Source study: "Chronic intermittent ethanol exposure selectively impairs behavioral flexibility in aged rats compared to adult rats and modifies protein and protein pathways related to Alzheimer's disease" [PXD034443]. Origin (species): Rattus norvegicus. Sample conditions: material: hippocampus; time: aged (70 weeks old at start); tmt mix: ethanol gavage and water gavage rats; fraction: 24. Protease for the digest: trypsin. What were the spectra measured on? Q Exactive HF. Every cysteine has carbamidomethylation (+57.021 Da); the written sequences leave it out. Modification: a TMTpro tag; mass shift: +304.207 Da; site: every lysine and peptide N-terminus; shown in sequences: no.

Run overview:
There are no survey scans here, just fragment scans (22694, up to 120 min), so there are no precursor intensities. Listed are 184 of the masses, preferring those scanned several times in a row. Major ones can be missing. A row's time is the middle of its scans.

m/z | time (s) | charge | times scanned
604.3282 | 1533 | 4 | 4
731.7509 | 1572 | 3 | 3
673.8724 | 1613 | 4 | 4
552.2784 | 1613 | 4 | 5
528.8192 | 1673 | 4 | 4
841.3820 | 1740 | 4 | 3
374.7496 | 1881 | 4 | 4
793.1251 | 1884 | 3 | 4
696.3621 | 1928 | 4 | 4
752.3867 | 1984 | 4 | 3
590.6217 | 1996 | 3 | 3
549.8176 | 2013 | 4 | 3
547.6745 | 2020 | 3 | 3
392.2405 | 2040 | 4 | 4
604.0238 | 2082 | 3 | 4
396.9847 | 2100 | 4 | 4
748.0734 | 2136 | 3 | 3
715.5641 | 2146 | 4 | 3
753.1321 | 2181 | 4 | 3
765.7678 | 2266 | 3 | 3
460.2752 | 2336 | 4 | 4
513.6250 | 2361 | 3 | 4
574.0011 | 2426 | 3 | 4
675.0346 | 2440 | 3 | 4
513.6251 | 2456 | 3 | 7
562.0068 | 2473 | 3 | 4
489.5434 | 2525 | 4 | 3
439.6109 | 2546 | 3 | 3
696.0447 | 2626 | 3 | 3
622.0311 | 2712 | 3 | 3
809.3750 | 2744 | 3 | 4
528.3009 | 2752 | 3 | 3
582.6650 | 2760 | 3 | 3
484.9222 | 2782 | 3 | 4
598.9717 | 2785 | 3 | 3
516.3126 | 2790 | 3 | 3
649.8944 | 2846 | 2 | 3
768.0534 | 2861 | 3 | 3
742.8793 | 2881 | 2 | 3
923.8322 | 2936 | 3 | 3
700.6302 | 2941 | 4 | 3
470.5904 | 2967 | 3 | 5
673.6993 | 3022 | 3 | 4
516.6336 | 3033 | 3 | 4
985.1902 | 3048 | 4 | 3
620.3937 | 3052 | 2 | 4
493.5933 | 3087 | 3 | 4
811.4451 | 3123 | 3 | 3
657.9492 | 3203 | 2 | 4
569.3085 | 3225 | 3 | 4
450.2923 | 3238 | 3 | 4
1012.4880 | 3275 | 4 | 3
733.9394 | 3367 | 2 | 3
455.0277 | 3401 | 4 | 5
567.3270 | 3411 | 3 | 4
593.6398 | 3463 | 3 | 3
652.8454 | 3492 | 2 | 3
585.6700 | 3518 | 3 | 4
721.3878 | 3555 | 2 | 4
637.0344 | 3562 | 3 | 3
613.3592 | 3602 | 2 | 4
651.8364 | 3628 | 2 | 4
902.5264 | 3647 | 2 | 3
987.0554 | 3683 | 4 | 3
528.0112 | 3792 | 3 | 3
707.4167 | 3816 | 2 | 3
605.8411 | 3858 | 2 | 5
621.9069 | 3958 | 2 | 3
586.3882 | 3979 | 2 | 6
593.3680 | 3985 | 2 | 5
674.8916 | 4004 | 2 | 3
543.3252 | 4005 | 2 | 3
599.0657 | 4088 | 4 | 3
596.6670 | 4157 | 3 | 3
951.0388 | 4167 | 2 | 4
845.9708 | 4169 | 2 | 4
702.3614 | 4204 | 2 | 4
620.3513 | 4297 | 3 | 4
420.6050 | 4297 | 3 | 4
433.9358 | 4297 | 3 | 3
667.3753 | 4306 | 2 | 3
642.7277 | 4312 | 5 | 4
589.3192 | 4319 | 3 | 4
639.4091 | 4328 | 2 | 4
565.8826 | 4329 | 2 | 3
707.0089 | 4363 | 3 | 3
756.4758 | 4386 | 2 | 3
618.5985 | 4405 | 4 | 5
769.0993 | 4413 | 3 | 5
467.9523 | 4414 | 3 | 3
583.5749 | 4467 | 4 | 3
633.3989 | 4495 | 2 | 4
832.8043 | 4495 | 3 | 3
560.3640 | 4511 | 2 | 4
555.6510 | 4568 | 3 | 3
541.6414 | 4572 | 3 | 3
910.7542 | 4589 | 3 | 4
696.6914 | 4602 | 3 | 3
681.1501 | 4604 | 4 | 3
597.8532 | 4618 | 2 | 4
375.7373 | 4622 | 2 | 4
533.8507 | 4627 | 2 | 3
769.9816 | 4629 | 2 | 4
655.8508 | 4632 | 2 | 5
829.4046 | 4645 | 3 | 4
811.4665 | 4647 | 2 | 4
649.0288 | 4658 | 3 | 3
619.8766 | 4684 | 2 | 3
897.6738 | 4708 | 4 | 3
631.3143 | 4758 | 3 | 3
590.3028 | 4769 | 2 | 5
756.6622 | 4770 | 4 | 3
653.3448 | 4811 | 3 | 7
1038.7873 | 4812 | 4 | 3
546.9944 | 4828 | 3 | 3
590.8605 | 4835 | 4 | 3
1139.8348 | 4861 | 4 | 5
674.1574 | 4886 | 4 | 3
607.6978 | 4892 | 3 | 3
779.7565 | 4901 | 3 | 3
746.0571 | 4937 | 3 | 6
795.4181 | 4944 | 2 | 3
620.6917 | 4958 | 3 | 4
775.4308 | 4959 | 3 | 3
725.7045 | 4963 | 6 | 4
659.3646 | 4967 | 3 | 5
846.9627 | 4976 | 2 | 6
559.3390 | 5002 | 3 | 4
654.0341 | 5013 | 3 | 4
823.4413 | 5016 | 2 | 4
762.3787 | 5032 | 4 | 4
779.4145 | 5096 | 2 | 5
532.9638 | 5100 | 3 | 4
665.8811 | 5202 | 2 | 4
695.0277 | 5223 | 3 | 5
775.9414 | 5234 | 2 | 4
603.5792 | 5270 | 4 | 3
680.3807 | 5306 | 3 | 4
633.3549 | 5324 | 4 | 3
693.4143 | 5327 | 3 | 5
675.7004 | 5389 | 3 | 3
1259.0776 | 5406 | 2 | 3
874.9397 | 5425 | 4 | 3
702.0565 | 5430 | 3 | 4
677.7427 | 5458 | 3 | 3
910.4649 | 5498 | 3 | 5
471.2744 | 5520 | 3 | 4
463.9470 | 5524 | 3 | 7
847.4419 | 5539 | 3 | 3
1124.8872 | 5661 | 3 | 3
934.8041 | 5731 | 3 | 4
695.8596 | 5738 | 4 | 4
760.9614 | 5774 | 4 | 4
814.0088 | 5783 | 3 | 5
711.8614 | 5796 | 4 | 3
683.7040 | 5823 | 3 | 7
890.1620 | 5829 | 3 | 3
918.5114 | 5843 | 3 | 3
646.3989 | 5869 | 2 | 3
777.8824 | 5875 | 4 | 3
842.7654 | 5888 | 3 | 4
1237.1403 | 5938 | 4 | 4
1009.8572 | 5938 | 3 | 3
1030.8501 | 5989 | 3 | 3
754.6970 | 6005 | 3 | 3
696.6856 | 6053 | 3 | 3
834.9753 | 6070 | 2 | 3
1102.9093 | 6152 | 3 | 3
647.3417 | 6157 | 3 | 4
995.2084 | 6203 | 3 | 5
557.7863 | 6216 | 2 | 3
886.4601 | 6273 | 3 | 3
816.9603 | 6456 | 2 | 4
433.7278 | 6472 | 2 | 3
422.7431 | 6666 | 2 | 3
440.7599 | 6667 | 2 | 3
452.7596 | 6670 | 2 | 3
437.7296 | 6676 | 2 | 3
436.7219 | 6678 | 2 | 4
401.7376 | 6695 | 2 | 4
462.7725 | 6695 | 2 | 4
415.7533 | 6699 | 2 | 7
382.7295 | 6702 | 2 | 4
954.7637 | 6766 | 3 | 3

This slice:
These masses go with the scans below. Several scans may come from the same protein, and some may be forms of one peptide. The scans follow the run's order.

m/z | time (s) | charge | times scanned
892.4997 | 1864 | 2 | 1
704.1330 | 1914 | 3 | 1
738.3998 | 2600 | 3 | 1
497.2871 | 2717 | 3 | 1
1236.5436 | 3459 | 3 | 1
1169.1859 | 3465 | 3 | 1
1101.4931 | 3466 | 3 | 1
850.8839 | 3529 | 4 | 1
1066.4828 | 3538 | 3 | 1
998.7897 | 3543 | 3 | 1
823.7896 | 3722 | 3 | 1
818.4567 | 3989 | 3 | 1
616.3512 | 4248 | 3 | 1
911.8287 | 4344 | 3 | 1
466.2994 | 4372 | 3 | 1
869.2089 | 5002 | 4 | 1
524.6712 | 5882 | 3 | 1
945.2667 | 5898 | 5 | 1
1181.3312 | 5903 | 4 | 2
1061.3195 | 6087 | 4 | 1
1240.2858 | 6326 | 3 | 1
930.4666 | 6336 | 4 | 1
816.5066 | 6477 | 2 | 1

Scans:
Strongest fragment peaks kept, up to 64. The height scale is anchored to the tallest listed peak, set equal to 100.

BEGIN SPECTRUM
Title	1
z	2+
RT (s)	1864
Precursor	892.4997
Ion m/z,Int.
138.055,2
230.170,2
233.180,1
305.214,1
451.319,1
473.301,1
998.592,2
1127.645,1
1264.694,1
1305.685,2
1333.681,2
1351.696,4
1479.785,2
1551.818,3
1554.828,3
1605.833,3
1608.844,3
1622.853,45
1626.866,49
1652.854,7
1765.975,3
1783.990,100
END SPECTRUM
Peak identities:
451.32,y1 +K
1127.65,y8
1264.69,y9 +H
1333.68,b11
1305.69,a11
1783.99,precursor
305.21,whole tag
Best candidate: GASHEQAAAALK plus a sodium ion in place of a proton (+21.982 Da), site not determined
ID confidence: 0.40
Not ruled out: none
Source protein: Disks large homolog 2 (Dlg2, Q63622), if the peptide is right

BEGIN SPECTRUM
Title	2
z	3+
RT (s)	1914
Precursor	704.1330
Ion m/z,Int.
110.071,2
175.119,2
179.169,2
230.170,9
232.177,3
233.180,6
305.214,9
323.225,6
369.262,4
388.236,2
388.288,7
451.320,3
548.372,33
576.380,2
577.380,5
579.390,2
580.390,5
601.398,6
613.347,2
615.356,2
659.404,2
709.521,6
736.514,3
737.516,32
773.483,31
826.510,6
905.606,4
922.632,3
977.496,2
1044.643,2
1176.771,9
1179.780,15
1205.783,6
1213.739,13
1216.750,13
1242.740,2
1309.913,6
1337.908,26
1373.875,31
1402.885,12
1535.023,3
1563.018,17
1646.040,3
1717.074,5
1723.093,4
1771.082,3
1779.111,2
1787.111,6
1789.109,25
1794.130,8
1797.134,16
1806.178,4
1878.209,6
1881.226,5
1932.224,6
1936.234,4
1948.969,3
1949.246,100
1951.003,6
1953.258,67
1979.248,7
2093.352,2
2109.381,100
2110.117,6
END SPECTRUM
Peak identities:
451.32,y1 +K
548.37,y2 +P
773.48,y4 +PQ
1205.78,y5 +K
1373.88,y7 +PA
737.52,b1 +K
369.26,b1²⁺
905.61,b3 +PA
1337.91,b4 +K
1563.02,b6 +PQ
659.40,y3-NH3
709.52,a1
1309.91,a4
1535.02,a6
601.40,int PAK
826.51,int PAKPQ
305.21,whole tag
Best candidate: KPAKPQPK
ID confidence: 0.99
Not ruled out: none
Source protein: YTH domain-containing family protein (Ythdf3, A6IH99)

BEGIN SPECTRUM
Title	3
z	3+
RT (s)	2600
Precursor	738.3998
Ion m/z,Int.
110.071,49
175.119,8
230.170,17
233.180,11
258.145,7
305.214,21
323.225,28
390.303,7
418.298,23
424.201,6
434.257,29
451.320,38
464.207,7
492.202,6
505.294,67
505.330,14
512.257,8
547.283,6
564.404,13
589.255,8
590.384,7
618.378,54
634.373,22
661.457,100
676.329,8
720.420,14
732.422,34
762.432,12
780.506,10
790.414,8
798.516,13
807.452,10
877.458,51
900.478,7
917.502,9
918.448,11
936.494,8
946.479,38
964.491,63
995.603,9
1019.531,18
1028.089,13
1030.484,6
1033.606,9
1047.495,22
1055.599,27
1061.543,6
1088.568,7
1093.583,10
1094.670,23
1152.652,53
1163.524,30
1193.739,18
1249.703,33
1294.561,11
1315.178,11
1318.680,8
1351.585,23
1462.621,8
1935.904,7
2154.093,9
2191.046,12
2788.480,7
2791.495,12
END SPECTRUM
Peak identities:
451.32,y1 +K
564.40,y2 +L
661.46,y3 +P
798.52,y4 +H
1055.60,y6 +PC
1152.65,y7 +P
1249.70,y8 +P
790.41,y11²⁺ +QDS
418.30,b1 +L
505.33,b2 +S
634.37,b3 +E
762.43,b4 +Q
877.46,b5 +D
964.49,b6 +S
1061.54,b7 +P
780.51,y4-H2O
946.48,b6-H2O
390.30,a1
936.49,a6
492.20,int PPCH
589.26,int PPPCH
110.07,immonium H
305.21,whole tag
Best candidate: LSEQDSPPPCHPLK
ID confidence: 0.99
Not ruled out: none
Source protein: Ubiquitin carboxyl-terminal hydrolase (Usp20, A6JU13)

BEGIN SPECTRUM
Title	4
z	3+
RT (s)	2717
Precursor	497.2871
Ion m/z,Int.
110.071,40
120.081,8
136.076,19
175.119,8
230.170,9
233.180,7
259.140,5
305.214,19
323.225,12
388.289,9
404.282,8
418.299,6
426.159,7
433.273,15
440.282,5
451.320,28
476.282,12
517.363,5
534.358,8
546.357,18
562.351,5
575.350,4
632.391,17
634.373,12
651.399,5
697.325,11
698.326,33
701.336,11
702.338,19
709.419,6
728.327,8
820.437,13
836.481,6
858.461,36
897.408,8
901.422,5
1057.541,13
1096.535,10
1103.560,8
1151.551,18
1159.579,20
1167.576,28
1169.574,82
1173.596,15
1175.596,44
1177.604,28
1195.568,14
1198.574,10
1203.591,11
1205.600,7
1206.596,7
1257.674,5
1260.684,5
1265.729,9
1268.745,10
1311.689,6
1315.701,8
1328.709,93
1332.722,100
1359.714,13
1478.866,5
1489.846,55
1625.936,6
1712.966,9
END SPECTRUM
Peak identities:
451.32,y1 +K
651.40,y3 +EA
836.48,y5 +GQ
404.28,b1 +V
517.36,b2 +L
634.37,y3-NH3
1489.85,precursor
305.21,whole tag
Best candidate: VLDGQEAK and a sodium ion in place of a proton (+21.982 Da), position not fixed by the fragments
ID confidence: 0.40
Not ruled out: QLYEAEK via the M+1 peak, 0.10
Another sequence also explains some of the peaks.
Source protein: Methylglutaconyl-CoA hydratase, mitochondrial (Auh, F1LU71), if the peptide is right

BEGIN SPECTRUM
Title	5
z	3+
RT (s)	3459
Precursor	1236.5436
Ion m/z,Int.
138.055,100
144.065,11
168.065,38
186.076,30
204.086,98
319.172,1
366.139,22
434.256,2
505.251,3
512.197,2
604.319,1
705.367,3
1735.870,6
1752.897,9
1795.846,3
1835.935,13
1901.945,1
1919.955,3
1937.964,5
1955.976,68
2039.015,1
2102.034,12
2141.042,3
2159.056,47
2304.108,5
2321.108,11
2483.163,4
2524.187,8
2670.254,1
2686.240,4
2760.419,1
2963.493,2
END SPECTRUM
Peak identities:
319.17,y3 +GSR
505.25,y4 +W
604.32,y5 +V
705.37,y6 +T
434.26,b1 +E
138.06,ox HexNAc fragment
144.07,ox HexNAc fragment
168.07,ox HexNAc-2H2O
186.08,ox HexNAc-H2O
204.09,ox HexNAc
366.14,ox HexHexNAc
1752.90,Y0
1955.98,Y1
2159.06,Y2
2321.11,Y3
2483.16,Y4
Best candidate: ETWNNVTVWGSR, glycosylated (about 1955 Da of glycan, composition uncertain)
ID confidence: 0.90
Not ruled out: none
Source protein: Neurofascin (Nfasc, P97685)

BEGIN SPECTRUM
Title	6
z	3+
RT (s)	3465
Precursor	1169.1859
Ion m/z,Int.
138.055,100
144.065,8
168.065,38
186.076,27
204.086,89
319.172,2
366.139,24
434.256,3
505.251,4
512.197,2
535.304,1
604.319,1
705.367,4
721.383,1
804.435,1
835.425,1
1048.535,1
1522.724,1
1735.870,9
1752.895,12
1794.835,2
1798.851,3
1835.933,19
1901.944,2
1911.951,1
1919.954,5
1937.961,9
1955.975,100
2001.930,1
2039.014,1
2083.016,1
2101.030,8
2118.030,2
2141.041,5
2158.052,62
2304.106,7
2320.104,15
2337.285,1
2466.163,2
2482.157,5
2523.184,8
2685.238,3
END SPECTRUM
Peak identities:
319.17,y3 +GSR
505.25,y4 +W
604.32,y5 +V
705.37,y6 +T
804.44,y7 +V
434.26,b1 +E
535.30,b2 +T
721.38,b3 +W
835.43,b4 +N
1048.54,b6 +NV
138.06,ox HexNAc fragment
144.07,ox HexNAc fragment
168.07,ox HexNAc-2H2O
186.08,ox HexNAc-H2O
204.09,ox HexNAc
366.14,ox HexHexNAc
512.20,ox HexHexNAcFuc
1752.90,Y0
1955.98,Y1
Best candidate: ETWNNVTVWGSR with an N-glycan of about 1753 Da, composition not settled
ID confidence: 0.90
Not ruled out: none
Source protein: Neurofascin (Nfasc, P97685)

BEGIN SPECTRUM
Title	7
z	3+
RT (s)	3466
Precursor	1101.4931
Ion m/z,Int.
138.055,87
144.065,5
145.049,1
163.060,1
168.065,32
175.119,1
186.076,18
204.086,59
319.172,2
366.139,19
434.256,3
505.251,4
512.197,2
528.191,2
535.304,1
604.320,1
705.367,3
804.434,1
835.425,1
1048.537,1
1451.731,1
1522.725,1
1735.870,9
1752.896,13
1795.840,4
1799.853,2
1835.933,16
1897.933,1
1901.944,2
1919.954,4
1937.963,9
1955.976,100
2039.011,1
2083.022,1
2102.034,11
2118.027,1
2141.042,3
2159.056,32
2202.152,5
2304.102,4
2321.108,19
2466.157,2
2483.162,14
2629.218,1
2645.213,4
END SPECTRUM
Peak identities:
175.12,y1 +R
319.17,y3 +GS
505.25,y4 +W
604.32,y5 +V
705.37,y6 +T
804.43,y7 +V
434.26,b1 +E
535.30,b2 +T
835.43,b4 +WN
1048.54,b6 +NV
138.06,ox HexNAc fragment
144.07,ox HexNAc fragment
168.07,ox HexNAc-2H2O
186.08,ox HexNAc-H2O
204.09,ox HexNAc
366.14,ox HexHexNAc
512.20,ox HexHexNAcFuc
528.19,ox Hex2HexNAc
1752.90,Y0
1955.98,Y1
2102.03,Y1+Fuc
2159.06,Y2
2321.11,Y3
2483.16,Y4
2645.21,Y5
Best candidate: ETWNNVTVWGSR with an N-glycan of about 1550 Da, composition not settled
ID confidence: 0.90
Not ruled out: none
Source protein: Neurofascin (Nfasc, P97685)

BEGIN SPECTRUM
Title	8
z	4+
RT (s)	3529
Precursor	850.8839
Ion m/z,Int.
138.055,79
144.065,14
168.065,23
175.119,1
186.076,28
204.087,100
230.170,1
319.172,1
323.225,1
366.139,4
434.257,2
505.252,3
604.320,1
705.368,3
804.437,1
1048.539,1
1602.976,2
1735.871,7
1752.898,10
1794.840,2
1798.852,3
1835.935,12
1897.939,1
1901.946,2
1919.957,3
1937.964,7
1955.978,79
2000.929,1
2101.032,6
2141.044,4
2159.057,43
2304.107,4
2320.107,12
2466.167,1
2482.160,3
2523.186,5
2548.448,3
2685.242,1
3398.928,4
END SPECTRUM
Peak identities:
175.12,y1 +R
319.17,y3 +GS
505.25,y4 +W
604.32,y5 +V
705.37,y6 +T
804.44,y7 +V
434.26,b1 +E
1048.54,b6
138.06,ox HexNAc fragment
144.07,ox HexNAc fragment
168.07,ox HexNAc-2H2O
186.08,ox HexNAc-H2O
204.09,ox HexNAc
366.14,ox HexHexNAc
1752.90,Y0
1955.98,Y1
2159.06,Y2
Best candidate: ETWNN[Glycan:HexNAc5Hex3Fuc1]VTVWGSR
ID confidence: 0.90
Not ruled out: none
Source protein: Neurofascin (Nfasc, P97685)

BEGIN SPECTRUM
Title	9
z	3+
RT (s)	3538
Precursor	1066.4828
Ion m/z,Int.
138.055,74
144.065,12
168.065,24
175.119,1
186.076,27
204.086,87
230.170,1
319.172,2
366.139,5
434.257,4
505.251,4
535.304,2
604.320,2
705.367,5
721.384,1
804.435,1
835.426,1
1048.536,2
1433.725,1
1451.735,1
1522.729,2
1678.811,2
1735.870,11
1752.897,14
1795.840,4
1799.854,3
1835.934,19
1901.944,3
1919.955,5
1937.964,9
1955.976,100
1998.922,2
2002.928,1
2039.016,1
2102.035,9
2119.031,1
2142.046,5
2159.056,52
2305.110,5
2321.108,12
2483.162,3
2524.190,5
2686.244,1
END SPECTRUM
Peak identities:
175.12,y1 +R
319.17,y3 +GS
505.25,y4 +W
604.32,y5 +V
705.37,y6 +T
804.44,y7 +V
434.26,b1 +E
535.30,b2 +T
721.38,b3 +W
835.43,b4 +N
1048.54,b6 +NV
138.06,ox HexNAc fragment
144.07,ox HexNAc fragment
168.07,ox HexNAc-2H2O
186.08,ox HexNAc-H2O
204.09,ox HexNAc
366.14,ox HexHexNAc
1752.90,Y0
1955.98,Y1
2102.04,Y1+Fuc
2159.06,Y2
2305.11,Y2+Fuc
2321.11,Y3
2483.16,Y4
Best candidate: ETWNN[Glycan:HexNAc4Hex3Fuc1]VTVWGSR
ID confidence: 0.90
Not ruled out: none
Source protein: Neurofascin (Nfasc, P97685)

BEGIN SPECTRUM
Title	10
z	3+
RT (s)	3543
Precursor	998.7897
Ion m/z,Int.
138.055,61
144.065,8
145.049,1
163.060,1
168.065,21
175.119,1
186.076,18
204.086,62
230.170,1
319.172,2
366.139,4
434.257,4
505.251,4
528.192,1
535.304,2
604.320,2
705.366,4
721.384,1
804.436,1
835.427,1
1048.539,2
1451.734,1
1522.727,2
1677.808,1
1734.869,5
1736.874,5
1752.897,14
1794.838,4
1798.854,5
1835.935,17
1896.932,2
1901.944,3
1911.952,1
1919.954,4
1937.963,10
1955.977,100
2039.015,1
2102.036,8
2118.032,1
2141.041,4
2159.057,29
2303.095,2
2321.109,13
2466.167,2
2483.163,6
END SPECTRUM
Peak identities:
175.12,y1 +R
319.17,y3 +GS
505.25,y4 +W
604.32,y5 +V
705.37,y6 +T
804.44,y7 +V
434.26,b1 +E
535.30,b2 +T
721.38,b3 +W
835.43,b4 +N
1048.54,b6 +NV
138.06,ox HexNAc fragment
144.07,ox HexNAc fragment
168.07,ox HexNAc-2H2O
186.08,ox HexNAc-H2O
204.09,ox HexNAc
366.14,ox HexHexNAc
528.19,ox Hex2HexNAc
1752.90,Y0
1955.98,Y1
2102.04,Y1+Fuc
2159.06,Y2
2321.11,Y3
2483.16,Y4
Best candidate: ETWNN[Glycan:HexNAc3Hex3Fuc1]VTVWGSR
ID confidence: 0.90
Not ruled out: none
Source protein: Neurofascin (Nfasc, P97685)

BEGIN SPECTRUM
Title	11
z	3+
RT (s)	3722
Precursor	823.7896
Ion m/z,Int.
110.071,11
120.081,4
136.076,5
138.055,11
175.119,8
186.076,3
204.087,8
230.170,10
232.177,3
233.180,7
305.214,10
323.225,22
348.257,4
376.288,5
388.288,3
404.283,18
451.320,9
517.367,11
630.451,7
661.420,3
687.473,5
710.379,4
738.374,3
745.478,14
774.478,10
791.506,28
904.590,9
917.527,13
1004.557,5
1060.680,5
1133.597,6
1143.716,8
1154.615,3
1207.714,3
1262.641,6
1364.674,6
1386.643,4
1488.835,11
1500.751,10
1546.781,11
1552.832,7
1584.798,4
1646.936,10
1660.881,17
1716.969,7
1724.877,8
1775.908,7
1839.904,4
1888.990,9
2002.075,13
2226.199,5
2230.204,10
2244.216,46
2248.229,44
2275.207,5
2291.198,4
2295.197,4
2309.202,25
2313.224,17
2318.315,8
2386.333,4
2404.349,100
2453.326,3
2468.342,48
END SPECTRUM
Peak identities:
175.12,y1 +R
791.51,y4 +PSK
904.59,y5 +I
1060.68,y7 +GV
1207.71,y8 +M[Oxidation]
1552.83,y11 +SEE
1724.88,y13 +GD
1839.90,y14 +D
404.28,b1 +V
517.37,b2 +I
630.45,b3 +L
745.48,b4 +D
917.53,b6 +GD
1004.56,b7 +S
1133.60,b8 +E
1262.64,b9 +E
1775.91,b14
774.48,y4-NH3
1143.72,y8-CH4SO
1488.84,y11-CH4SO
1660.88,y13-CH4SO
1888.99,y15-CH4SO
2002.08,y16-CH4SO
376.29,a1
305.21,whole tag
Best candidate: VILDGDSEEM[Oxidation]GVIPSKR
ID confidence: 0.99
Not ruled out: none
Source protein: Disks large homolog 2 (Dlg2, Q63622)

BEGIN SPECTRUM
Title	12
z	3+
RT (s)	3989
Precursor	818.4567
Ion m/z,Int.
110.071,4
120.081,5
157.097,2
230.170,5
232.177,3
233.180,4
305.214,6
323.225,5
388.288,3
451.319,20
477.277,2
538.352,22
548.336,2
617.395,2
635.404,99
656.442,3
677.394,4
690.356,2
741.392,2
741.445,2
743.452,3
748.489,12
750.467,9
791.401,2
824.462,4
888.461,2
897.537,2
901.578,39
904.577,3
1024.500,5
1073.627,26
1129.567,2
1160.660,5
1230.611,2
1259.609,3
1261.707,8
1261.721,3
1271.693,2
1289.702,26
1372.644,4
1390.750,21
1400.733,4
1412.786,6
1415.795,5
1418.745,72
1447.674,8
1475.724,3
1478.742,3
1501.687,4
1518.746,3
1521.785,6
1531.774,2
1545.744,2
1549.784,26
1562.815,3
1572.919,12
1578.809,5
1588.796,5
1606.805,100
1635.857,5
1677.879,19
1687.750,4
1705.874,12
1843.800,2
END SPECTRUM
Peak identities:
451.32,y1 +K
538.35,y2 +S
635.40,y3 +P
748.49,y4 +I
904.58,y6 +GV
901.58,b5
1073.63,b7 +GD
1160.66,b8 +S
1289.70,b9 +E
1418.75,b10 +E
1549.78,b11 +M
1606.81,b12 +G
1705.87,b13 +V
617.40,y3-H2O
1478.74,y11-NH3
656.44,b3-NH3
1271.69,b9-H2O
1400.73,b10-H2O
1531.77,b11-H2O
1588.80,b12-H2O
1261.71,a9
1390.75,a10
1521.79,a11
1578.81,a12
1677.88,a13
157.10,int GV
305.21,whole tag
Best candidate: RVILDGDSEEMGVIPSK
ID confidence: 0.99
Not ruled out: none
Source protein: Disks large homolog 2 (Dlg2, Q63622)

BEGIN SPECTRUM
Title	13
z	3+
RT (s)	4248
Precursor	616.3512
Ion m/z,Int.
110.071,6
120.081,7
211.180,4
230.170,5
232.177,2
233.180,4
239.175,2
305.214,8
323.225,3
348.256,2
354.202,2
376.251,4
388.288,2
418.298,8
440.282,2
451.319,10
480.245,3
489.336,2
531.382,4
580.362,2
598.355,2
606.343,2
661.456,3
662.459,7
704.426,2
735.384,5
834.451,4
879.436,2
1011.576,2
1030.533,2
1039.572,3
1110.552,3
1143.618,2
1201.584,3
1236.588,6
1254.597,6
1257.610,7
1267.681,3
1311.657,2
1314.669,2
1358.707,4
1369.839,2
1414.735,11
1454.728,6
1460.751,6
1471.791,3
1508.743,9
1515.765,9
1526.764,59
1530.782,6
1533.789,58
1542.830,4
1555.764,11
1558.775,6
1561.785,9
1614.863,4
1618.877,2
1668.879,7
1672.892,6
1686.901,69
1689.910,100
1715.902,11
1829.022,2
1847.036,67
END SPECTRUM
Peak identities:
451.32,y1 +K
580.36,y2 +E
1030.53,y6
1143.62,y7 +L
1358.71,y9 +SQ
1471.79,y10 +L
376.25,b1 +A
489.34,b2 +L
704.43,b4 +SQ
1039.57,b7 +LAE[Cation:Na]
1267.68,b9 +VE
348.26,a1
1011.58,a7
1847.04,precursor
305.21,whole tag
Best candidate: ALSQLAEVEEK plus a sodium ion in place of a proton (+21.982 Da), site not determined
ID confidence: 0.40
Not ruled out: none
Source protein: Sorting nexin-2 (Snx2, F7ENB2), if the peptide is right

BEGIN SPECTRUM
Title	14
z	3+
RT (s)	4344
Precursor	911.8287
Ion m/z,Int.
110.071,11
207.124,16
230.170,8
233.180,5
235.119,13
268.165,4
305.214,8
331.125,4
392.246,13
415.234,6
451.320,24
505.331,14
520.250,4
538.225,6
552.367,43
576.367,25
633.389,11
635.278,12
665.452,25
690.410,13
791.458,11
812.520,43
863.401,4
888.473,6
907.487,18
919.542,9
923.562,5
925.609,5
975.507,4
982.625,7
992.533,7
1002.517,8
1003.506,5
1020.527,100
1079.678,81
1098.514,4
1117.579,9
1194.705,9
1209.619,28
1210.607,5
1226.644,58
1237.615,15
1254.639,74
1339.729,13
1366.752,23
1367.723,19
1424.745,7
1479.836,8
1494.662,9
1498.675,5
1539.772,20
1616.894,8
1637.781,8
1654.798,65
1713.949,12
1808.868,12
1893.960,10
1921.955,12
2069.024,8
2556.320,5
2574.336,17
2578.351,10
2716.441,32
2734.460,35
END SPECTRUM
Peak identities:
451.32,y1 +K
552.37,y2 +T
665.45,y3 +I
812.52,y4 +F
925.61,y5 +I
982.63,y6 +G
1079.68,y7 +P
1194.71,y8 +D
1366.75,y10 +GD
1479.84,y11 +I
1616.89,y12 +H
1713.95,y13 +P
392.25,b1 +S
505.33,b2 +I
576.37,b3 +A
633.39,b4 +G
690.41,b5 +G
791.46,b6 +T
1020.53,b8 +DN
1117.58,b9 +P
1254.64,b10 +H
1367.72,b11 +I
1424.75,b12 +G
1539.77,b13 +D
1654.80,b14 +D
1808.87,b16 +PG
1921.96,b17 +I
2069.02,b18 +F
888.47,b7-H2O
1002.52,b8-H2O
1003.51,b8-NH3
1237.62,b10-NH3
1637.78,b14-NH3
992.53,a8
1226.64,a10
1339.73,a11
1893.96,a17
207.12,int PH-CO
235.12,int PH
268.17,int PGI
331.13,int TDN
415.23,int PGIF
520.25,int PHIGD
635.28,int PHIGDD
110.07,immonium H
305.21,whole tag
Best candidate: SIAGGTDNPHIGDDPGIFITK
ID confidence: 0.99
Not ruled out: none
Source protein: Disks large homolog 2 (Dlg2, Q63622)

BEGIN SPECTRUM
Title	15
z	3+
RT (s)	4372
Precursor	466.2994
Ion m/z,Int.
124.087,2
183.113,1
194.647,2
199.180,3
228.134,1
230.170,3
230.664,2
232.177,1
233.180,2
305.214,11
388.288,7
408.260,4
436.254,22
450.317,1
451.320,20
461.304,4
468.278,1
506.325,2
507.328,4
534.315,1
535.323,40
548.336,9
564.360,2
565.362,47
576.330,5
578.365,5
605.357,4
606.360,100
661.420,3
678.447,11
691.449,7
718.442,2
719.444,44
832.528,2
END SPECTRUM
Peak identities:
451.32,y1 +K
565.36,y2 +N
678.45,y3 +L
436.25,b1 +M
535.32,b2 +V
606.36,b3 +A
719.44,b4 +L
832.53,b5 +L
548.34,y2-NH3
661.42,y3-NH3
408.26,a1
507.33,a2
578.37,a3
691.45,a4
228.13,int LN
305.21,whole tag
Best candidate: MVALLNK
ID confidence: 0.99
Not ruled out: none
Source protein: Catenin beta-1 (Ctnnb1, Q9WU82)

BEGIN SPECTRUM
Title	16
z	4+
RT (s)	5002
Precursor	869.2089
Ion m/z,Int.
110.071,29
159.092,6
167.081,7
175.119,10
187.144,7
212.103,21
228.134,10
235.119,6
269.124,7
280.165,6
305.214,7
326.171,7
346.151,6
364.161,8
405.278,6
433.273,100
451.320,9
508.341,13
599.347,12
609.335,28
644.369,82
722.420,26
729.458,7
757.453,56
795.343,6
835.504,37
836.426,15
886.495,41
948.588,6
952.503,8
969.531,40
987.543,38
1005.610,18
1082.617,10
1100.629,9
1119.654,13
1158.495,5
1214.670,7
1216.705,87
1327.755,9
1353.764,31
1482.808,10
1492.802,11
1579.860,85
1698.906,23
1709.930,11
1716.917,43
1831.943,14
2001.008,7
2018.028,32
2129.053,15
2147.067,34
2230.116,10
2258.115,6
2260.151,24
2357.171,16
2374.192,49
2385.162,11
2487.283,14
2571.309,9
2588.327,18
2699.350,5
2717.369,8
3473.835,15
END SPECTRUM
Peak identities:
175.12,y1 +R
609.34,y5
722.42,y6 +I
835.50,y7 +L
948.59,y8 +I
1005.61,y9 +G
1119.65,y10 +N
1216.71,y11 +P
1353.76,y12 +H
1482.81,y13 +E
1579.86,y14 +P
1716.92,y15 +H
1831.94,y16 +D
2018.03,y17 +W
2147.07,y18 +E
2260.15,y19 +L
2374.19,y20 +N
2487.28,y21 +I
2588.33,y22 +T
2717.37,y23 +E
433.27,b1 +Q
644.37,b3 +PN
757.45,b4 +L
886.50,b5 +E
987.54,b6 +T
1100.63,b7 +I
1214.67,b8 +N
1327.76,b9 +L
2258.12,b16
1698.91,y15-H2O
2001.01,y17-NH3
2129.05,y18-H2O
2357.17,y20-NH3
2571.31,y22-NH3
2699.35,y23-H2O
969.53,b6-H2O
1082.62,b7-H2O
405.28,a1
729.46,a4
2230.12,a16
3473.84,precursor
212.10,int PN
228.13,int NL
235.12,int HP
269.12,int PNG
346.15,int HPE-H2O
364.16,int HPE
110.07,immonium H
159.09,immonium W
305.21,whole tag
Best candidate: QPNLETINLEWDHPEHPNGILIGYTLR
ID confidence: 0.99
Not ruled out: none
Source protein: Neurofascin (Nfasc, P97685)

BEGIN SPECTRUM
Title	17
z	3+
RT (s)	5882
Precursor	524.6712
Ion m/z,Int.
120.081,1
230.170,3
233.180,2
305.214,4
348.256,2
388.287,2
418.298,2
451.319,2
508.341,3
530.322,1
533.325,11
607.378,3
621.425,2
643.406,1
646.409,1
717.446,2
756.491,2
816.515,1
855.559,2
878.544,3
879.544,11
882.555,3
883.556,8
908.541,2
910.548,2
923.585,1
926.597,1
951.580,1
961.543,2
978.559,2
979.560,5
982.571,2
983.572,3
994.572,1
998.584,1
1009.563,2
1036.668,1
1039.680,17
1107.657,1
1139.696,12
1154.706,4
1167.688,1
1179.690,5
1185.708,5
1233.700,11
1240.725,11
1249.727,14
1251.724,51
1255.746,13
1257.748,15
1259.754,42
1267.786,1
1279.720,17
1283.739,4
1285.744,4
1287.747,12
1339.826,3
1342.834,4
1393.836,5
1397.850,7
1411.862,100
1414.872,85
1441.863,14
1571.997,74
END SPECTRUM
Peak identities:
451.32,y1 +K
508.34,y2 +G
621.43,y3 +L
1154.71,y8
418.30,b1 +L
951.58,b6
923.59,a6
1572.00,precursor
305.21,whole tag
Best candidate: LLGSYILGK
ID confidence: 0.85
Not ruled out: none
Source protein: 5'-nucleotidase domain-containing protein 1 (Nt5dc1, A0A9K3Y748)

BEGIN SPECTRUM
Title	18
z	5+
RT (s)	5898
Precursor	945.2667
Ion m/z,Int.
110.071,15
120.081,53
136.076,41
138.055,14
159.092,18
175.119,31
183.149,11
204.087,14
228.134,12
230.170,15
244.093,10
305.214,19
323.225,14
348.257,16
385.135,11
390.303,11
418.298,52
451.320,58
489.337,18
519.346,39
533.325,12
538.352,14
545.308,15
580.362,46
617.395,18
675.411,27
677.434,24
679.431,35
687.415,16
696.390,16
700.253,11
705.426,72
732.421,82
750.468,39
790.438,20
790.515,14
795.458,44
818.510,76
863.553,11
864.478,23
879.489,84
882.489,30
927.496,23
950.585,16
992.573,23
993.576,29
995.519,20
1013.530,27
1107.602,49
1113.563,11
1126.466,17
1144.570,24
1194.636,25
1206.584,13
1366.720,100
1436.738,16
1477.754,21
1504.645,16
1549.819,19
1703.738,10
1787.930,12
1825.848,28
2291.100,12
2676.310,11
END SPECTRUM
Peak identities:
451.32,y1 +K
538.35,y2 +S
675.41,y3 +H
790.44,y4 +D
927.50,y5 +H
1366.72,y9
418.30,b1 +L
519.35,b2 +T
705.43,b3 +W
818.51,b4 +I
1194.64,y7-H2O
1477.75,y10-NH3
687.42,b3-H2O
390.30,a1
677.43,a3
790.52,a4
228.13,int VQ
244.09,int DQ
385.14,int PGDD
110.07,immonium H
120.08,immonium F
136.08,immonium Y
159.09,immonium W
305.21,whole tag
Best candidate: LTWIPGDDNNSPITDYVVQFEEDQFQPGVWHDHSK
ID confidence: 0.90
Not ruled out: none
Source protein: Neurofascin (Nfasc, P97685)

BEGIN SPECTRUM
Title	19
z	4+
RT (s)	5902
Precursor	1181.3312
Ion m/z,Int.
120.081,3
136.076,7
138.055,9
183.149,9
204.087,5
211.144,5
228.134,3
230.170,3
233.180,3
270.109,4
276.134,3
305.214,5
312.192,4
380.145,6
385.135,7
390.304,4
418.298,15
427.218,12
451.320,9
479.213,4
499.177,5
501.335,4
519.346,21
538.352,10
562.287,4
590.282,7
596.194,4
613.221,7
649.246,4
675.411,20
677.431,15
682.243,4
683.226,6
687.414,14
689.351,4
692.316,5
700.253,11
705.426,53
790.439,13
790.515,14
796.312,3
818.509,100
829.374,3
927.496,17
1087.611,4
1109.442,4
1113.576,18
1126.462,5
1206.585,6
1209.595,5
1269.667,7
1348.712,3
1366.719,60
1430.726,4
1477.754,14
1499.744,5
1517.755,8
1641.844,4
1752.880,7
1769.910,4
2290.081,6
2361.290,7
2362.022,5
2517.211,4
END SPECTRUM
The same neutral mass as scan 18, at another charge and at about the same time. Recurring here: scan 18's b3, b4, y1, y2, y3, y4, y5 and y9.
Peak identities:
451.32,y1 +K
538.35,y2 +S
675.41,y3 +H
790.44,y4 +D
927.50,y5 +H
1113.58,y6 +W
1269.67,y8 +GV
1366.72,y9 +P
1641.84,y11 +FQ
1769.91,y12 +Q
2290.08,y16
2517.21,y18 +VQ
418.30,b1 +L
519.35,b2 +T
705.43,b3 +W
818.51,b4 +I
1087.61,b7 +PGD
1430.73,b10 +DNN
1517.76,b11 +S
1348.71,y9-H2O
1477.75,y10-NH3
1752.88,y12-NH3
501.34,b2-H2O
687.41,b3-H2O
1499.74,b11-H2O
390.30,a1
677.43,a3
790.52,a4
183.15,int IP-CO
211.14,int IP
228.13,int VQ
270.11,int PGD
276.13,int QF
312.19,int PIT
380.15,int TDY
385.14,int PGDD
427.22,int PITD
479.21,int TDYV
499.18,int PGDDN
590.28,int PITDY
613.22,int PGDDNN
689.35,int PITDYV
692.32,int PGVWHD
120.08,immonium F
136.08,immonium Y
305.21,whole tag
Best candidate: LTWIPGDDNNSPITDYVVQFEEDQFQPGVWHDHSK
ID confidence: 0.99
Not ruled out: none
Source protein: Neurofascin (Nfasc, P97685)

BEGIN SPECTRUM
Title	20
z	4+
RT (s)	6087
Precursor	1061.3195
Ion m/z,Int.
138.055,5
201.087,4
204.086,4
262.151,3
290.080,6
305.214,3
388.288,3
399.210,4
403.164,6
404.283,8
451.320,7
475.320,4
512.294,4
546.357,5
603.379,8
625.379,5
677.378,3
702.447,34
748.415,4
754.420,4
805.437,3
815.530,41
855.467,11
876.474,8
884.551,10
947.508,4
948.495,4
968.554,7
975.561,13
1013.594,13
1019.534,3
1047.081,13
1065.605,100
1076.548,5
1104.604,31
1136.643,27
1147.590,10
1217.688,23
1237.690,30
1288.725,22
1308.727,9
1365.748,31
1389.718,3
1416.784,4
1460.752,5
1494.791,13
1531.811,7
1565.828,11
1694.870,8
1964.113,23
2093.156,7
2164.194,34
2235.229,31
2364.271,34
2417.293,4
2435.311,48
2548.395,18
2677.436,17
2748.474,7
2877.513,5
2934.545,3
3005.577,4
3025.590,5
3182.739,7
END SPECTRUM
Peak identities:
262.15,y2 +SR
399.21,y3 +H
512.29,y4 +L
625.38,y5 +L
754.42,y6 +E
855.47,y7 +T
968.55,y8 +L
1065.61,y9 +P
1136.64,y10 +A
1237.69,y11 +T
1308.73,y12 +A
1365.75,y13 +G
1494.79,y14 +E
1565.83,y15 +A
1694.87,y16 +E
3025.59,y26
404.28,b1 +V
475.32,b2 +A
546.36,b3 +A
603.38,b4 +G
702.45,b5 +V
815.53,b6 +L
975.56,b7 +C
1104.60,b8 +E
1217.69,b9 +L
1288.73,b10 +A
1416.78,b11 +Q
1531.81,b12 +D
1964.11,b13 +K
2093.16,b14 +E
1047.08,b14²⁺
2164.19,b15 +A
2235.23,b16 +A
2364.27,b17 +E
2435.31,b18 +A
2548.40,b19 +I
2677.44,b20 +E
2748.47,b21 +A
2877.51,b22 +E
2934.55,b23 +G
3005.58,b24 +A
2417.29,b18-H2O
201.09,int EA
290.08,int CE
403.16,int LCE
677.38,int DKE
748.42,int DKEA
805.44,int QDKE
305.21,whole tag
Best candidate: VAAGVLCELAQDKEAAEAIEAEGATAPLTELLHSR
ID confidence: 0.99
Not ruled out: none
Source protein: Catenin beta-1 (Ctnnb1, Q9WU82)

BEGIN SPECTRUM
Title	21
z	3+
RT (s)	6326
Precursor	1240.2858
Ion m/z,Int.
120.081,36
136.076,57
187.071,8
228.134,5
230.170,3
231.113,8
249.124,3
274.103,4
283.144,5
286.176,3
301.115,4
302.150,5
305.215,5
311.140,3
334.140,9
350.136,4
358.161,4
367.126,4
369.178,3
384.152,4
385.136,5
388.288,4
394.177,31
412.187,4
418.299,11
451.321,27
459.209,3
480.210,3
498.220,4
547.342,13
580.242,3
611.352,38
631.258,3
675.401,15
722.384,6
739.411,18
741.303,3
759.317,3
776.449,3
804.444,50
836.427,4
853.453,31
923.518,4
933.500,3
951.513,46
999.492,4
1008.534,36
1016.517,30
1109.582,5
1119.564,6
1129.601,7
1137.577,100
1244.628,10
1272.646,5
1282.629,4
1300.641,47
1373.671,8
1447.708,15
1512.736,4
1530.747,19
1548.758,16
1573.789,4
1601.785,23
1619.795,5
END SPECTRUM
Peak identities:
451.32,y1 +K
611.35,y2 +C
739.41,y3 +Q
853.45,y4 +N
1016.52,y5 +Y
1129.60,y6 +I
1244.63,y7 +D
1373.67,y8 +E
418.30,b1 +L
547.34,b2 +E
675.40,b3 +Q
804.44,b4 +E
951.51,b5 +F
1008.53,b6 +G
1137.58,b7 +E
1300.64,b8 +Y
1447.71,b9 +F
1548.76,b10 +T
1619.80,b11 +A
722.38,y3-NH3
836.43,y4-NH3
999.49,y5-NH3
933.50,b5-H2O
1119.56,b7-H2O
1282.63,b8-H2O
1530.75,b10-H2O
1601.79,b11-H2O
776.45,a4
923.52,a5
1109.58,a7
1272.65,a8
187.07,int GE
228.13,int VQ
231.11,int FT-H2O
249.12,int FT
274.10,int GDT
283.14,int YF-CO
286.18,int TAI
301.12,int QGD
311.14,int YF
334.14,int EFG
350.14,int GEY
358.16,int LED
394.18,int YFT-H2O
412.19,int YFT
459.21,int DTLE
120.08,immonium F
136.08,immonium Y
305.22,whole tag
Best candidate: LEQEFGEYFTAIVQGDTLEDIYNQCK
ID confidence: 0.99
Not ruled out: none
Source protein: Disks large homolog 2 (Dlg2, Q63622)

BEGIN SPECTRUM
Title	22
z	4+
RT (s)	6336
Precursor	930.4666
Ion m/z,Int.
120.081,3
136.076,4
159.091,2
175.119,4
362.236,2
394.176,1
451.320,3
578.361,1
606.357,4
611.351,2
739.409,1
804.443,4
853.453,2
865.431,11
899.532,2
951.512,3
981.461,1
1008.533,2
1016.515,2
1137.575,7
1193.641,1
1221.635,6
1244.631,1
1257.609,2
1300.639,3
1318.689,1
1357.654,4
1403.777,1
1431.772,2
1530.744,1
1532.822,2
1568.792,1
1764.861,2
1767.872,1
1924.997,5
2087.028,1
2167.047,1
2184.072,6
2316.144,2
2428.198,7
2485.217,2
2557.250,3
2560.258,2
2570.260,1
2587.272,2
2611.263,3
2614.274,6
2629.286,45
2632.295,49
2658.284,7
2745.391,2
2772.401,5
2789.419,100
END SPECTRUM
The same neutral mass as scan 21, in a different charge state and at about the same time. Shared peaks include scan 21's b7, b8, y1, y2, y3, y4, y5 and y7.
Peak identities:
451.32,y1 +K
611.35,y2 +C
739.41,y3 +Q
853.45,y4 +N
1016.52,y5 +Y
1244.63,y7 +DI
804.44,b4
951.51,b5 +F
1008.53,b6 +G
1137.58,b7 +E
1300.64,b8 +Y
1530.74,b10-H2O
120.08,immonium F
136.08,immonium Y
Best candidate: LEQEFGEYFTAIVQGDTLEDIYNQCK
ID confidence: 0.90
Not ruled out: none
Source protein: Disks large homolog 2 (Dlg2, Q63622)

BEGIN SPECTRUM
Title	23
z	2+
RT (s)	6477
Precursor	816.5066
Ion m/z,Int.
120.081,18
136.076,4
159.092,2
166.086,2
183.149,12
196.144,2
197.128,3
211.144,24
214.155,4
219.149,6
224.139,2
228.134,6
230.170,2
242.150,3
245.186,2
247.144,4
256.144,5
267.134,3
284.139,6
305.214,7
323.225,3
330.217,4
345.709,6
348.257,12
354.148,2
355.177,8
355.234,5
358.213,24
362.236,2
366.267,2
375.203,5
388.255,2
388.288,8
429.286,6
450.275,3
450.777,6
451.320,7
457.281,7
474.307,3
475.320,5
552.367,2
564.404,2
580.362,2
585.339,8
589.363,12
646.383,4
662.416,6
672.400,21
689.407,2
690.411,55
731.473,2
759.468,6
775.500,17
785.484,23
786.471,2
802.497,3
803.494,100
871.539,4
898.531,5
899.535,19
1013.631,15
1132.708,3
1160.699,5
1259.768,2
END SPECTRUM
Peak identities:
245.19,y2 +LL
362.24,b1 +G
475.32,b2 +L
589.36,b3 +N
690.41,b4 +T
803.49,b5 +I
1013.63,b7 +PL
1160.70,b8 +F
1259.77,b9 +V
355.23,y3-H2O
672.40,b4-H2O
785.48,b5-H2O
786.47,b5-NH3
662.42,a4
775.50,a5
1132.71,a8
183.15,int IP-CO
211.14,int IP
214.16,int QL-CO
219.15,int FV-CO
228.13,int LN
242.15,int QL
247.14,int FV
358.21,int PLF
375.20,int FVQ
457.28,int PLFV
585.34,int PLFVQ
120.08,immonium F
305.21,whole tag
Best candidate: GLNTIPLFVQLL
ID confidence: 0.99
Not ruled out: none
Source protein: Catenin beta-1 (Ctnnb1, Q9WU82)

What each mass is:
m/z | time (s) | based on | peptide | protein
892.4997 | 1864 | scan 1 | GASHEQAAAALK, carrying a sodium ion in place of a proton (+21.982 Da) at an undetermined site (only a guess) | Dlg2, if the peptide is right
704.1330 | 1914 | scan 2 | KPAKPQPK | Ythdf3
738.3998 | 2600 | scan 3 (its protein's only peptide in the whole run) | LSEQDSPPPCHPLK | Usp20 (rests on one peptide)
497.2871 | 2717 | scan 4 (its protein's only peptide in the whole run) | VLDGQEAK and a sodium ion in place of a proton (+21.982 Da), position not fixed by the fragments (only a guess) | Auh, if the peptide is right (rests on one peptide)
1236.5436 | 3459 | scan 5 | ETWNNVTVWGSR plus an N-glycan near 1955 Da; its composition is open | Nfasc
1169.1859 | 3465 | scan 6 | ETWNNVTVWGSR plus an N-glycan near 1753 Da; its composition is open | Nfasc
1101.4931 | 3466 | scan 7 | ETWNNVTVWGSR carrying about 1550 Da of N-glycan of unsettled composition | Nfasc
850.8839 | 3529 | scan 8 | ETWNN[Glycan:HexNAc5Hex3Fuc1]VTVWGSR | Nfasc
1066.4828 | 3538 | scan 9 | ETWNN[Glycan:HexNAc4Hex3Fuc1]VTVWGSR | Nfasc
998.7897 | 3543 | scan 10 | ETWNN[Glycan:HexNAc3Hex3Fuc1]VTVWGSR | Nfasc
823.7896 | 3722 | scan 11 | VILDGDSEEM[Oxidation]GVIPSKR | Dlg2
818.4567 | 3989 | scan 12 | RVILDGDSEEMGVIPSK | Dlg2
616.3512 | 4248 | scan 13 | ALSQLAEVEEK plus a sodium ion in place of a proton (+21.982 Da), site not determined (only a guess) | Snx2, if the peptide is right
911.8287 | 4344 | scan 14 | SIAGGTDNPHIGDDPGIFITK | Dlg2
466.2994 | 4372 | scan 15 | MVALLNK | Ctnnb1
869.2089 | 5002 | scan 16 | QPNLETINLEWDHPEHPNGILIGYTLR | Nfasc
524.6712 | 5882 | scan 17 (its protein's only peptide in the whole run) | LLGSYILGK | Nt5dc1 (rests on one peptide)
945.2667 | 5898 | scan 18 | LTWIPGDDNNSPITDYVVQFEEDQFQPGVWHDHSK | Nfasc
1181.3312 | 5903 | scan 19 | LTWIPGDDNNSPITDYVVQFEEDQFQPGVWHDHSK | Nfasc
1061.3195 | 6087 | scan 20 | VAAGVLCELAQDKEAAEAIEAEGATAPLTELLHSR | Ctnnb1
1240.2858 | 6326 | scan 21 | LEQEFGEYFTAIVQGDTLEDIYNQCK | Dlg2
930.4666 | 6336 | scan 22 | LEQEFGEYFTAIVQGDTLEDIYNQCK | Dlg2
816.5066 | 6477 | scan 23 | GLNTIPLFVQLL | Ctnnb1

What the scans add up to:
- Scans 5, 6, 7, 8, 9, 10, 16, 18 and 19: 3 peptides of Neurofascin (Nfasc, P97685). These scans cover residues 646-680, 774-785 and 835-861 of its 1240 residues.
- Scans 11, 12, 14, 21 and 22: 4 peptides of Disks large homolog 2 (Dlg2, Q63622). These scans cover residues 111-131, 583-600 and 808-833 of its 852 residues. Scan 1 may belong here too.
- Scans 15, 20 and 23: 3 peptides of Catenin beta-1 (Ctnnb1, Q9WU82). These scans cover residues 282-288, 592-603 and 613-647 of its 781 residues.